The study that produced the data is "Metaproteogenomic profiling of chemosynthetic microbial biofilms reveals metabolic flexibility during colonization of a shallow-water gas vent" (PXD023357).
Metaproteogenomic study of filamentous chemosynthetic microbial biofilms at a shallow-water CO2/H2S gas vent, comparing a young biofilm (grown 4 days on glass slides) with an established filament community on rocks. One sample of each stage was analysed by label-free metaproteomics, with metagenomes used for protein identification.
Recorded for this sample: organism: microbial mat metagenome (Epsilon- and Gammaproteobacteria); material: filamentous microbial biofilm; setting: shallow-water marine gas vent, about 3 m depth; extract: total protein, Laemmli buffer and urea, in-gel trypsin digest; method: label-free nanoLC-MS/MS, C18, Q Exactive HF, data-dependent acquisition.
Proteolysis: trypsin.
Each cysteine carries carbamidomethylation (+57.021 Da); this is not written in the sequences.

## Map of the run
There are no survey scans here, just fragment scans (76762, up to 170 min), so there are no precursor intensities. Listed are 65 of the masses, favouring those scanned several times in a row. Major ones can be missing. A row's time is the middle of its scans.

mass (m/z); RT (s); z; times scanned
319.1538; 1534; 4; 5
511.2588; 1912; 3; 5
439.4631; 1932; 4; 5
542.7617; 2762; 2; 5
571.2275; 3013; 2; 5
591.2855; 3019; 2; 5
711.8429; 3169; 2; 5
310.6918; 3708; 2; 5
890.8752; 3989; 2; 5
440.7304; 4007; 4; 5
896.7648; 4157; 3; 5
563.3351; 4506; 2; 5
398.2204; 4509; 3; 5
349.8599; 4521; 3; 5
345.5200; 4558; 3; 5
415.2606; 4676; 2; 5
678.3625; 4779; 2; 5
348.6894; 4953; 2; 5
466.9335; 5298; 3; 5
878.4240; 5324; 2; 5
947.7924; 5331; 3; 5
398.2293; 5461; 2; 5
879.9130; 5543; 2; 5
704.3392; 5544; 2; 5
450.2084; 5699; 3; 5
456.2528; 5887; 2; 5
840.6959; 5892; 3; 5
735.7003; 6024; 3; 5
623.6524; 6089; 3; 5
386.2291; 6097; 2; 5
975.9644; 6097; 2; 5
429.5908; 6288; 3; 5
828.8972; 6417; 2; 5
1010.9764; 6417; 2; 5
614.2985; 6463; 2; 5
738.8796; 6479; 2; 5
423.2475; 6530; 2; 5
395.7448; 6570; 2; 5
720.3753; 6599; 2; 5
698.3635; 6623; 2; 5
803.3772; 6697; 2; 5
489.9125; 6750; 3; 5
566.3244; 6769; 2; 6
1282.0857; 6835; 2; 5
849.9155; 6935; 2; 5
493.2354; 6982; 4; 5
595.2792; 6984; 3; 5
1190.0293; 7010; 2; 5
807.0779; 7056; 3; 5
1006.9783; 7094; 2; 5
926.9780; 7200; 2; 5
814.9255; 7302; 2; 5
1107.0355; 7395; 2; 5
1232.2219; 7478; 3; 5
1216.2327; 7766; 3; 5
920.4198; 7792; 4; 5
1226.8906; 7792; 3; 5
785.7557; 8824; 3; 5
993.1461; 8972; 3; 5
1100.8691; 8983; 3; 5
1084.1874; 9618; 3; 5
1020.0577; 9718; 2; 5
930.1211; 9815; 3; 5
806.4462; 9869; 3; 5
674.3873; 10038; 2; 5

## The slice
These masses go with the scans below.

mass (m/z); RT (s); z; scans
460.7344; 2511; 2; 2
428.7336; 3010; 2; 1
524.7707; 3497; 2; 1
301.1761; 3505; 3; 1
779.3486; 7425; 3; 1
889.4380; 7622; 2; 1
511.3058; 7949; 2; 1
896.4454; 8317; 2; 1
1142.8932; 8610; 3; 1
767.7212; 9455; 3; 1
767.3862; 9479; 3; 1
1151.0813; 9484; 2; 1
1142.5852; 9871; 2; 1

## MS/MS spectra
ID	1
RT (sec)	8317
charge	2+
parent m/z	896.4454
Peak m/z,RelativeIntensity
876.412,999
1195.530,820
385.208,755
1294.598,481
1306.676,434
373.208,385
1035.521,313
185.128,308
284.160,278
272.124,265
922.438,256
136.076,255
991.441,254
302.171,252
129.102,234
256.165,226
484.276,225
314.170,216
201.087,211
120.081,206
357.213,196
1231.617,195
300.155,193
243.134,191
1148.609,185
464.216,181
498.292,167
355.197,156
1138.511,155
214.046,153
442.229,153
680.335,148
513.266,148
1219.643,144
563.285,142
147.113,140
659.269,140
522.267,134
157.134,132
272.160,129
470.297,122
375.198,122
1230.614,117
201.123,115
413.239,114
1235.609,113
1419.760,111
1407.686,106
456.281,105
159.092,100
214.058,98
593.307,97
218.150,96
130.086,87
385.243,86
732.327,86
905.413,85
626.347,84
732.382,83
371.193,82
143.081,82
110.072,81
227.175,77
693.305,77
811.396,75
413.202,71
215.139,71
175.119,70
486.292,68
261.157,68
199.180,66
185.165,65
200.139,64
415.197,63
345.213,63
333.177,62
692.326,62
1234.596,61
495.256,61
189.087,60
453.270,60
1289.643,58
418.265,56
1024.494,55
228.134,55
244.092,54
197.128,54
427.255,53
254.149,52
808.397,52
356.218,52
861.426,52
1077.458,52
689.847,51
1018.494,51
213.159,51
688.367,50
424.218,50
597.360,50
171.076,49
Candidate: IAGE[Methyl]IVGFDPSEVMDAK
Reliability: 65%
Identified fragments: imm. F 120.081; y1-H2O 129.102; y1-NH3 130.086; y1 147.113; a2 157.134; b2 185.128; y2-H2O 200.139; y2-NH3 201.123; y2 218.150; AGE[Methyl] internal 272.124; GE[Methyl]I internal 314.170; y3 333.177; E[Methyl]IV internal 356.218; a4 357.213; b4 385.208; PSEV internal 413.202; GE[Methyl]IV internal 413.239; y4 464.216; a5 470.297; b5 498.292; y5 563.285; b6 597.360; PSEVMD internal 659.269; y6 692.326; y8 876.412; y9 991.441; y10 1138.511; y11 1195.530; y12 1294.598; y13 1407.686

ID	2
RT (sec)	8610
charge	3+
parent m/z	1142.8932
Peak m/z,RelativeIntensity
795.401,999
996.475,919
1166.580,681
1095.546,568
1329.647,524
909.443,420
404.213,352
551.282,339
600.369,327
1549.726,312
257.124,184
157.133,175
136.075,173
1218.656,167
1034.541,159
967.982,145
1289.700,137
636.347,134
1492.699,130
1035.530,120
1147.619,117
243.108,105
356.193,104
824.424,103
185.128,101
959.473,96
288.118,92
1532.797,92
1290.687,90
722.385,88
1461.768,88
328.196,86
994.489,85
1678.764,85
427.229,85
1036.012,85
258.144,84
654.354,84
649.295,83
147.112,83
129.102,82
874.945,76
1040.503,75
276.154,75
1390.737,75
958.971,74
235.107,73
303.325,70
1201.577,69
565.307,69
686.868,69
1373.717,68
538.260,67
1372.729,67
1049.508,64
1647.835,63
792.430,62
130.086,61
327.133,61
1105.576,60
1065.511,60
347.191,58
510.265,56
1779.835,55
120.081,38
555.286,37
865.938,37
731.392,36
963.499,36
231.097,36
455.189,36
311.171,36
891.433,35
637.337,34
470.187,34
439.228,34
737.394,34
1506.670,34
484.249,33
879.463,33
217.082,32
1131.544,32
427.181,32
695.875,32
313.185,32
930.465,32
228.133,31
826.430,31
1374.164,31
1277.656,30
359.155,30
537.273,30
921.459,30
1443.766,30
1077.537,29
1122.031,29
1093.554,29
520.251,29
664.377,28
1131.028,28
Candidate: ALGGQGAVTAAHIAATAADTEGYYAVSNPFFGAEK
Reliability: 99%
Identified fragments: imm. F 120.081; y1-H2O 129.102; y1-NH3 130.086; imm. Y 136.075; y1 147.112; a2 157.133; b2 185.128; DT internal 217.082; LGG internal 228.133; TE internal 231.097; YA internal 235.107; GGQ internal 243.108; QGA internal 257.124; y2-H2O 258.144; y2 276.154; ADT internal 288.118; YY internal 327.133; y3 347.191; LGGQ internal 356.193; TAAD internal 359.155; y4 404.213; b5 427.229; GYYA internal 455.189; b6 484.249; PFFGA internal 520.251; b7-H2O 537.273; b7-NH3 538.260; y5 551.282; b7 555.286; b13-H2O^2 565.307; b8-H2O 636.347; PFFGAE internal 649.295; b8 654.354; b16-H2O^2 686.868; b16^2 695.875; b17-H2O^2 722.385; b17^2 731.392; b9-H2O 737.394; y7 795.401; b19^2 824.424; b10 826.430; b20-H2O^2 865.938; b20^2 874.945; b11-H2O 879.463; y8-H2O 891.433; y8 909.443; b21-H2O^2 930.465; b22-H2O^2 958.971; b22-NH3^2 959.473; b22^2 967.982; y9 996.475; b12 1034.541; b23-H2O^2 1040.503; b23^2 1049.508; y10-H2O 1077.537; y10 1095.546; b24-H2O^2 1122.031; b13 1147.619; y11 1166.580; b14 1218.656; b15 1289.700; y12 1329.647; b16-H2O 1372.729; b16-NH3 1373.717; b16 1390.737; b17-H2O 1443.766; b17 1461.768; y13 1492.699; b18 1532.797; y14 1549.726; b19 1647.835; y15 1678.764; y16 1779.835

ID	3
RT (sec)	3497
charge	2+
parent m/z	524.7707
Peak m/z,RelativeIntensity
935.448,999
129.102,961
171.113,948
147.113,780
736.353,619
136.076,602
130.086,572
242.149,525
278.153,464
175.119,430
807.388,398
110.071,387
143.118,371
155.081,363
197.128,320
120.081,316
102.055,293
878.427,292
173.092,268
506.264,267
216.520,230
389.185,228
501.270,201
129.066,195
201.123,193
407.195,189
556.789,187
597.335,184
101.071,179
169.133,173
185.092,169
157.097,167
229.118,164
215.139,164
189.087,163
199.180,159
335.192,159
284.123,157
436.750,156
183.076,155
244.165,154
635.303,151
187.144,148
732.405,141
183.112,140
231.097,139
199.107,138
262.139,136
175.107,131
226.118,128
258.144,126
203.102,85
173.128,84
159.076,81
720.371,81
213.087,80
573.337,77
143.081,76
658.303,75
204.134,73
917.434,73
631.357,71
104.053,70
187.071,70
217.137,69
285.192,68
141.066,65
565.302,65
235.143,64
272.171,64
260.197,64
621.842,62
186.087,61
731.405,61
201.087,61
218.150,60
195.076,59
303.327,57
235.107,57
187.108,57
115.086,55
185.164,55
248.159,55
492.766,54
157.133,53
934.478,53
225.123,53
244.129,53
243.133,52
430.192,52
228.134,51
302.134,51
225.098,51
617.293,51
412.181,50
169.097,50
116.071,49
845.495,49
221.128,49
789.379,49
Candidate: LGAATEVEMK
Reliability: 99%
Identified fragments: imm. E 102.055; imm. M 104.053; y1-H2O 129.102; y1-NH3 130.086; a2 143.118; y1 147.113; b2 171.113; AAT-H2O internal 226.118; b3 242.149; AAT internal 244.129; y2 278.153; ATE-H2O internal 284.123; ATE internal 302.134; y3-H2O 389.185; y3 407.195; y4 506.264; y5-H2O 617.293; y5 635.303; y6 736.353; y7-H2O 789.379; y7 807.388; y8 878.427; y9-H2O 917.434; y9 935.448

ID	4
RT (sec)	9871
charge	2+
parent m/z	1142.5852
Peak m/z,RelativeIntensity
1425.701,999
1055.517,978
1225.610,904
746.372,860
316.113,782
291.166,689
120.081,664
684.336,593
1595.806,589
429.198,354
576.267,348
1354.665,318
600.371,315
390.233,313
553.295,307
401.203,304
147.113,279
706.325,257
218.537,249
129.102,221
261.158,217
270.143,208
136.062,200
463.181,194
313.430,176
Candidate: ADEIFLGIAEGIGNTVMYVGSK
Reliability: 50%
Could also be: ADEIFLGIAEGLGNTVMYVGSK [50%]
I/L variants: identical fragment masses.
Identified fragments (best match): imm. F 120.081; y1-H2O 129.102; y1 147.113; IF internal 261.158; y3 291.166; b3 316.113; y4 390.233; a4 401.203; b4 429.198; y5 553.295; b5 576.267; y6 684.336; b7 746.372; y10 1055.517; y13 1354.665; y14 1425.701; y16 1595.806

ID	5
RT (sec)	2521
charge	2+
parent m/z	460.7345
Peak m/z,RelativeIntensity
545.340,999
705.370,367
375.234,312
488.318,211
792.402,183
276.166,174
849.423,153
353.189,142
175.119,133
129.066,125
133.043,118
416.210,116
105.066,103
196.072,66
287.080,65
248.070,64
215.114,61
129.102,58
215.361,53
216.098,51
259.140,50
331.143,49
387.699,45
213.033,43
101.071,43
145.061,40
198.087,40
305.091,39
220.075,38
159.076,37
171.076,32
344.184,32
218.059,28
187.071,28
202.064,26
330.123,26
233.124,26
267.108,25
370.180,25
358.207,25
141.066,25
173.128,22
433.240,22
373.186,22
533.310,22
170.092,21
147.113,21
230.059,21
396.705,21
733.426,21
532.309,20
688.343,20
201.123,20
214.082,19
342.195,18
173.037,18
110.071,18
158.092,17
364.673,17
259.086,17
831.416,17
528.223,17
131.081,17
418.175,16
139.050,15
Candidate: AGSCGLVTR
Reliability: 99%
Identified fragments: a2 101.071; b2 129.066; imm. C(cam) 133.043; GS internal 145.061; y1-NH3 158.092; VT-CO internal 173.128; y1 175.119; b3-H2O 198.087; VT internal 201.123; b3 216.098; CG internal 218.059; SC-CO internal 220.075; SC-H2O internal 230.059; SC internal 248.070; y2-NH3 259.140; y2 276.166; GSC-H2O internal 287.080; GSC internal 305.091; CGL internal 331.143; y6-H2O^2 344.184; y6^2 353.189; y3-NH3 358.207; y3 375.234; y7-H2O^2 387.699; y7^2 396.705; y8-H2O^2 416.210; SCGL internal 418.175; y4 488.318; b6-H2O 528.223; y5 545.340; y6-NH3 688.343; y6 705.370; y7 792.402; y8-H2O 831.416; y8 849.423

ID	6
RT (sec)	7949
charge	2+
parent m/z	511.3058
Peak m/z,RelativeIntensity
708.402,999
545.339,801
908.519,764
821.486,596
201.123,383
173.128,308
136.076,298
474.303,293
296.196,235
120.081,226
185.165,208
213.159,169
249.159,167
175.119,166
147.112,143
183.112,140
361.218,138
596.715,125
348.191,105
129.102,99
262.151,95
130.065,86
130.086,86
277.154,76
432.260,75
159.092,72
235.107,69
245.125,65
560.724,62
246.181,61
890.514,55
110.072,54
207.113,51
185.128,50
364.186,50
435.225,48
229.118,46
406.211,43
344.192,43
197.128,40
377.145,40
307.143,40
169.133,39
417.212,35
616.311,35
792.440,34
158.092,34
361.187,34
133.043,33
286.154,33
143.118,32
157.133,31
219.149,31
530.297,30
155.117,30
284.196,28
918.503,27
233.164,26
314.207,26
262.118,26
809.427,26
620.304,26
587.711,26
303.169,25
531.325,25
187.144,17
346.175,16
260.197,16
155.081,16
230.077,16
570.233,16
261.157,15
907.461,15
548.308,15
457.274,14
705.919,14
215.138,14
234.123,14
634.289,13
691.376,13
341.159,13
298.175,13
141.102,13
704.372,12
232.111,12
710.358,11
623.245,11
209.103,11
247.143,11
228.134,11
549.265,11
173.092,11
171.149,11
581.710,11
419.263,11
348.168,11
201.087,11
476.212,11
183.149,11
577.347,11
Candidate: ISLYALVSR
Reliability: 99%
Identified fragments: imm. Y 136.076; AL-CO internal 157.133; y1-NH3 158.092; a2 173.128; y1 175.119; b2-H2O 183.112; AL internal 185.128; LV-CO internal 185.165; b2 201.123; YA-CO internal 207.113; LV internal 213.159; YA internal 235.107; y2-NH3 245.125; LY-CO internal 249.159; y2 262.151; LY internal 277.154; ALV internal 284.196; b3-H2O 296.196; b3 314.207; y3-NH3 344.192; SLY-H2O internal 346.175; LYA internal 348.191; y3 361.218; SLY internal 364.186; SLYA internal 435.225; y4-NH3 457.274; y4 474.303; b5-H2O 530.297; y5 545.339; b5 548.308; y6-NH3 691.376; y6 708.402; y7 821.486; y8-H2O 890.514; y8 908.519

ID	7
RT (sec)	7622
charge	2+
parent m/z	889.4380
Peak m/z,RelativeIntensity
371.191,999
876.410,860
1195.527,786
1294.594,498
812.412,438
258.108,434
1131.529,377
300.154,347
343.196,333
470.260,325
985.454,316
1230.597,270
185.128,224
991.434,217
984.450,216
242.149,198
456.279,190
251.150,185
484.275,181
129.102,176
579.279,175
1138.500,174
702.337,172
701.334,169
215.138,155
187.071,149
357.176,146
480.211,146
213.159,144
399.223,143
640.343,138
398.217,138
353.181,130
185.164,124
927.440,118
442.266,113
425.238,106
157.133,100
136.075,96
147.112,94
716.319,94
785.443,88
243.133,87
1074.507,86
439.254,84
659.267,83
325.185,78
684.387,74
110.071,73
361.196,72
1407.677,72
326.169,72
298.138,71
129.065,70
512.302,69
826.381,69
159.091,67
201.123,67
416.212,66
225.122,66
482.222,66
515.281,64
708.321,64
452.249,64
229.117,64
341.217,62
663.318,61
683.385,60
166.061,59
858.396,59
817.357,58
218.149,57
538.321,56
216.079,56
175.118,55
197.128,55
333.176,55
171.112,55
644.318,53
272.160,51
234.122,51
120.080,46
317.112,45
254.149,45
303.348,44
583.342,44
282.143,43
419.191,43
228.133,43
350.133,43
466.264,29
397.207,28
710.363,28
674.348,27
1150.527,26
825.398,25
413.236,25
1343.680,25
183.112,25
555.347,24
Candidate: IAGEIVGFDPSEVMDAK
Reliability: 99%
Identified fragments: imm. F 120.080; y1-H2O 129.102; y1 147.112; a2 157.133; b2 185.128; y2-NH3 201.123; y2 218.149; b3 242.149; AGE internal 258.108; GEI-H2O internal 282.143; GEI internal 300.154; y3 333.176; a4 343.196; b4-H2O 353.181; b4 371.191; GEIV internal 399.223; VGFD internal 419.191; a5 456.279; b5-H2O 466.264; b5 484.275; a6 555.347; b6 583.342; PSEVMD internal 659.267; y8-H2O 858.396; y8 876.410; y9 991.434; y10 1138.500; y11 1195.527; y12 1294.594; y13 1407.677

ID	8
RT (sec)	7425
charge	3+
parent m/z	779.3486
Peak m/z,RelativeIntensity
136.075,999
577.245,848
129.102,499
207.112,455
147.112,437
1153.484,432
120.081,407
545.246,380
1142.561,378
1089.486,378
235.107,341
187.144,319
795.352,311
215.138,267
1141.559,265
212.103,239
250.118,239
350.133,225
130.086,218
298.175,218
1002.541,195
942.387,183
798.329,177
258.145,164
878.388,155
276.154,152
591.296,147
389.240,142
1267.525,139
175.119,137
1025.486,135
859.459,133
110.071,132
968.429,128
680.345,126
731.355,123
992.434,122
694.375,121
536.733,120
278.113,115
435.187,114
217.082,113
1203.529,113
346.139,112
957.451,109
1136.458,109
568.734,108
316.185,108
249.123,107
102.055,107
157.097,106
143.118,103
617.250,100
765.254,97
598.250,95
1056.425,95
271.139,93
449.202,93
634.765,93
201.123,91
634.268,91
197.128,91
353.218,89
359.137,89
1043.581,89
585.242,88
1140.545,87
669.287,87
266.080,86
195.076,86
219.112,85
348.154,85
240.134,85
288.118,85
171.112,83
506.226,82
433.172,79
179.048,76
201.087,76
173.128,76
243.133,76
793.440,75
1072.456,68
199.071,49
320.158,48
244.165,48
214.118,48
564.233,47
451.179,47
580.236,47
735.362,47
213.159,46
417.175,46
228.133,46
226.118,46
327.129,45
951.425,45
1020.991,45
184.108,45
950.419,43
Candidate: YADTFSELGVNPNMGM[Oxidation]SDLEK at M+2
Reliability: 85%
Identified fragments: imm. E 102.055; imm. F 120.081; y1-H2O 129.102; y1-NH3 130.086; imm. Y 136.075; y1 147.112; a2 207.112; b2 235.107; y2-H2O 258.145; GVN internal 271.139; y2 276.154; ADT internal 288.118; b3 350.133; y3 389.240; b4-H2O 433.172; ADTF internal 435.187; b4 451.179; b5-H2O 580.236; y5 591.296; b5 598.250; y7-CH4SO 731.355; y7 795.352

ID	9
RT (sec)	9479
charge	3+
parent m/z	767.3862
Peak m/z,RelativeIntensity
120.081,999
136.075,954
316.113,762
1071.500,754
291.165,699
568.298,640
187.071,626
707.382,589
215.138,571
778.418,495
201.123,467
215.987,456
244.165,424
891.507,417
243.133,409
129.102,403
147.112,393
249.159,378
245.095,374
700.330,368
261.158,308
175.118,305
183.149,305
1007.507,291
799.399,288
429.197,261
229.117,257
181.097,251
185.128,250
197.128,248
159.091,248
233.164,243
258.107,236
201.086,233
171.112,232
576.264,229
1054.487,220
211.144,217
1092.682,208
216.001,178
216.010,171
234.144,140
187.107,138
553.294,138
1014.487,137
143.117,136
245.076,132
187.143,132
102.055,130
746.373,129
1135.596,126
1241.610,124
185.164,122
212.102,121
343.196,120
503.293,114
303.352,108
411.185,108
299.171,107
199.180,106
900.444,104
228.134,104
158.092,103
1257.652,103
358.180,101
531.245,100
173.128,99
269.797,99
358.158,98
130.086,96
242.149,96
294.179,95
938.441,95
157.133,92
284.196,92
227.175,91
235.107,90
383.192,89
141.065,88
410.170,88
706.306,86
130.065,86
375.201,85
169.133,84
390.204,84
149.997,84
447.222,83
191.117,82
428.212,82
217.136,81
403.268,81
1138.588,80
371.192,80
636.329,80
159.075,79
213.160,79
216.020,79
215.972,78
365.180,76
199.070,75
Candidate: ADEIFLGIAEGIGNTVM[Oxidation]YVGSK
Reliability: 50%
Could also be: ADEIFLGIAEGLGNTVM[Oxidation]YVGSK [50%]
I/L variants: identical fragment masses.
Identified fragments (best match): imm. E 102.055; imm. F 120.081; y1-H2O 129.102; y1-NH3 130.086; imm. Y 136.075; y1 147.112; a2 159.075; b2 187.071; y4-NH3^2 187.107; GIG internal 228.134; y2 234.144; GIA internal 242.149; AEG internal 258.107; LGI internal 284.196; y3 291.165; b3 316.113; DEI internal 358.158; GIAE internal 371.192; EIF internal 390.204; VM[Oxidation]Y internal 410.170; b4-H2O 411.185; b4 429.197; y5 553.294; b5 576.264; y6-CH4SO 636.329; y6 700.330; b7 746.373; y7 799.399; y8 900.444; y10-CH4SO 1007.507; y9 1014.487; y10-NH3 1054.487; y10 1071.500; y12 1241.610

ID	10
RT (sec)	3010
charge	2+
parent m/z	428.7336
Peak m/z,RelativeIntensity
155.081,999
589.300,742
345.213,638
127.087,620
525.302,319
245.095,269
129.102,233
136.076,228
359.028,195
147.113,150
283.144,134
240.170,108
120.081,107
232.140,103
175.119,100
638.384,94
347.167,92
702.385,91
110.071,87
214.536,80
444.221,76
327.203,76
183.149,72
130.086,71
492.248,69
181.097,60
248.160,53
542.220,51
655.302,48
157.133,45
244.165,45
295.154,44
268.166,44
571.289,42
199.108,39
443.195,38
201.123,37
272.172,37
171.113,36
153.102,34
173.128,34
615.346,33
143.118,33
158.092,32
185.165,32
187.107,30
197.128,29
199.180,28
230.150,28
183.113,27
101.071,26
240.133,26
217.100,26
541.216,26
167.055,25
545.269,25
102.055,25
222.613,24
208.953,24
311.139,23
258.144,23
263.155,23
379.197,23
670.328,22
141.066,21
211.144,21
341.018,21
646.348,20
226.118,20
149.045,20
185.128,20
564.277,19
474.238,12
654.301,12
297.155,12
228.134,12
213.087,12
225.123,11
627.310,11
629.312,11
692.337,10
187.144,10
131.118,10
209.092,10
Candidate: GPIPM[Oxidation]PTK
Reliability: 99%
Identified fragments: a2 127.087; y1-H2O 129.102; y1-NH3 130.086; y1 147.113; b2 155.081; PT-CO internal 171.113; PT-H2O internal 181.097; PI-CO internal 183.149; PT internal 199.108; PI internal 211.144; PM[Oxidation]-CO internal 217.100; y2-H2O 230.150; a3 240.170; PM[Oxidation] internal 245.095; y2 248.160; y5-CH4SO^2 263.155; b3 268.166; y5^2 295.154; y3-H2O 327.203; y3 345.213; PM[Oxidation]PT internal 443.195; y4-H2O 474.238; y4 492.248; y5-CH4SO 525.302; y5-H2O 571.289; y5 589.300; y6-CH4SO 638.384; b7-H2O 692.337; y6 702.385

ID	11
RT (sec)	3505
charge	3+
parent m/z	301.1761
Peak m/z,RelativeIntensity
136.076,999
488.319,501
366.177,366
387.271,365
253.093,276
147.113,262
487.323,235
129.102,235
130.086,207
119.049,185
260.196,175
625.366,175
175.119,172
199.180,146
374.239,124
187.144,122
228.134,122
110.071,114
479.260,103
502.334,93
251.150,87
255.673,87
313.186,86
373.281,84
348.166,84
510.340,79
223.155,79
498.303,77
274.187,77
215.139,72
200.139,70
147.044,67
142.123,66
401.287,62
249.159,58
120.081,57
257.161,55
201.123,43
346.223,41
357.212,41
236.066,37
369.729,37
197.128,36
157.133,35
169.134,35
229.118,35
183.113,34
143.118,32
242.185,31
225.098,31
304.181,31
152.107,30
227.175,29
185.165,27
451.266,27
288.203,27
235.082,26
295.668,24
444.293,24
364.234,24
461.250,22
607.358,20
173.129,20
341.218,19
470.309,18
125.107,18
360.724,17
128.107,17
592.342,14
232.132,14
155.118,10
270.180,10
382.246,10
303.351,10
Candidate: YIDHILK
Reliability: 50%
Could also be: YIDHLLK [50%]
I/L variants: identical fragment masses.
Identified fragments (best match): imm. H 110.071; y1-H2O 129.102; y1-NH3 130.086; imm. Y 136.076; y1 147.113; y3^2 187.144; y2-H2O 242.185; a2 249.159; y4^2 255.673; y2 260.196; y5-H2O^2 304.181; y5^2 313.186; y6-H2O^2 360.724; HIL internal 364.234; IDH internal 366.177; y6^2 369.729; y3 373.281; IDHI internal 479.260; y4 510.340; y5-H2O 607.358; y5 625.366

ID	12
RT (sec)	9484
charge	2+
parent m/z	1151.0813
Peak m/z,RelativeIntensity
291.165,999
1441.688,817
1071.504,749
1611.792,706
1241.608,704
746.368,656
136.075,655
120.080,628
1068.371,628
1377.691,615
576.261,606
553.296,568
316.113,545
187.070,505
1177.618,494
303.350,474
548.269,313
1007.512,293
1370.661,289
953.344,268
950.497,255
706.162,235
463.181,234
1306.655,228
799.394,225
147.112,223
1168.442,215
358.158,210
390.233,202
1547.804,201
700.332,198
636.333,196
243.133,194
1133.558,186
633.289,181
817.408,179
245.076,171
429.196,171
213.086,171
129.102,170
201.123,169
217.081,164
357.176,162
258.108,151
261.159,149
Candidate: ADEIFLGIAEGIGNTVM[Oxidation]YVGSK at M+1
Reliability: 50%
Could also be: ADEIFLGIAEGLGNTVM[Oxidation]YVGSK at M+1 [50%]
I/L variants: identical fragment masses.
Identified fragments (best match): imm. F 120.080; y1-H2O 129.102; imm. Y 136.075; y1 147.112; b2 187.070; TV internal 201.123; DE-CO internal 217.081; EI internal 243.133; DE internal 245.076; AEG internal 258.108; IF internal 261.159; y3 291.165; b3 316.113; EGIG internal 357.176; DEI internal 358.158; y4 390.233; b4 429.196; a5 548.269; y5 553.296; b5 576.261; y6-CH4SO 636.333; y6 700.332; b7 746.368; y7 799.394; y10-CH4SO 1007.512; y10 1071.504; y12-CH4SO 1177.618; y12 1241.608; y13-CH4SO 1306.655; y13 1370.661; y14-CH4SO 1377.691; y14 1441.688; y16-CH4SO 1547.804; y16 1611.792

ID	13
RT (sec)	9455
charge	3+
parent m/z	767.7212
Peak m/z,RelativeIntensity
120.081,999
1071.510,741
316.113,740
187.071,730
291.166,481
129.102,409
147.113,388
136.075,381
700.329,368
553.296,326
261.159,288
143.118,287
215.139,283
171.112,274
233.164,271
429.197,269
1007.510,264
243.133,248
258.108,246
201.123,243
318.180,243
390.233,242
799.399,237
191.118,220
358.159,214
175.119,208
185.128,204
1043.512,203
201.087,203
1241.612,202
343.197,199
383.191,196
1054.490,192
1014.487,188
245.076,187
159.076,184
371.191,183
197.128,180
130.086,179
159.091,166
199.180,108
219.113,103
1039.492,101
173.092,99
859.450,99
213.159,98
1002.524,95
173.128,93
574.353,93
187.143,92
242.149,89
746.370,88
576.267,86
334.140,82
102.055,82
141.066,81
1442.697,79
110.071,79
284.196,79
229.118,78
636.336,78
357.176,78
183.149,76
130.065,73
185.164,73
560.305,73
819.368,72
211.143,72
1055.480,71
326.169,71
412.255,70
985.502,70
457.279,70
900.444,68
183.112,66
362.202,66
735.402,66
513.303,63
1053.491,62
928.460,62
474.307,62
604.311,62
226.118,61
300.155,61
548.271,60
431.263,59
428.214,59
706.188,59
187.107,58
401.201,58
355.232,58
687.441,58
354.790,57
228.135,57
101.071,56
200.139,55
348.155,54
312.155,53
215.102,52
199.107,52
Candidate: ADEIFLGIAEGIGNTVM[Oxidation]YVGSK at M+1
Reliability: 50%
Could also be: ADEIFLGIAEGLGNTVM[Oxidation]YVGSK at M+1 [50%]
I/L variants: identical fragment masses.
Identified fragments (best match): imm. E 102.055; imm. F 120.081; y1-H2O 129.102; y1-NH3 130.086; imm. Y 136.075; LG-CO internal 143.118; y1 147.113; a2 159.076; LG internal 171.112; AE-CO internal 173.092; TV-CO internal 173.128; TV-H2O internal 183.112; IA internal 185.128; b2 187.071; y4-NH3^2 187.107; AE internal 201.087; TV internal 201.123; EI-CO internal 215.139; GIG internal 228.135; IF-CO internal 233.164; GIA internal 242.149; EI internal 243.133; DE internal 245.076; AEG internal 258.108; IF internal 261.159; LGI internal 284.196; y3 291.166; EGI internal 300.155; b3 316.113; FLG internal 318.180; TVM[Oxidation] internal 348.155; LGIA internal 355.232; EGIG internal 357.176; DEI internal 358.159; GIAE internal 371.191; y4 390.233; a4 401.201; b4 429.197; IFLG internal 431.263; a5 548.271; y5 553.296; b5 576.267; y6-CH4SO 636.336; y6 700.329; y7-CH4SO 735.402; b7 746.370; y7 799.399; b8 859.450; y8 900.444; y10-CH4SO 1007.510; y9 1014.487; y10-H2O 1053.491; y10-NH3 1054.490; y10 1071.510; y12 1241.612

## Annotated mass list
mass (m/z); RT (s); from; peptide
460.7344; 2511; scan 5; AGSCGLVTR
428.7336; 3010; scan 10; GPIPM[Oxidation]PTK
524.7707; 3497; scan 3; LGAATEVEMK
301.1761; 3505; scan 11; YIDHILK (I or L uncertain)
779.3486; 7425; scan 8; YADTFSELGVNPNMGM[Oxidation]SDLEK at M+2
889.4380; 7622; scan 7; IAGEIVGFDPSEVMDAK
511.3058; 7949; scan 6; ISLYALVSR
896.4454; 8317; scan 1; IAGE[Methyl]IVGFDPSEVMDAK (uncertain)
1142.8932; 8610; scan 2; ALGGQGAVTAAHIAATAADTEGYYAVSNPFFGAEK
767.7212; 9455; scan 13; ADEIFLGIAEGIGNTVM[Oxidation]YVGSK at M+1 (I or L uncertain)
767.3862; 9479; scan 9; ADEIFLGIAEGIGNTVM[Oxidation]YVGSK (I or L uncertain)
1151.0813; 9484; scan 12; ADEIFLGIAEGIGNTVM[Oxidation]YVGSK at M+1 (I or L uncertain)
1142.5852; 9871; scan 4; ADEIFLGIAEGIGNTVMYVGSK (I or L uncertain)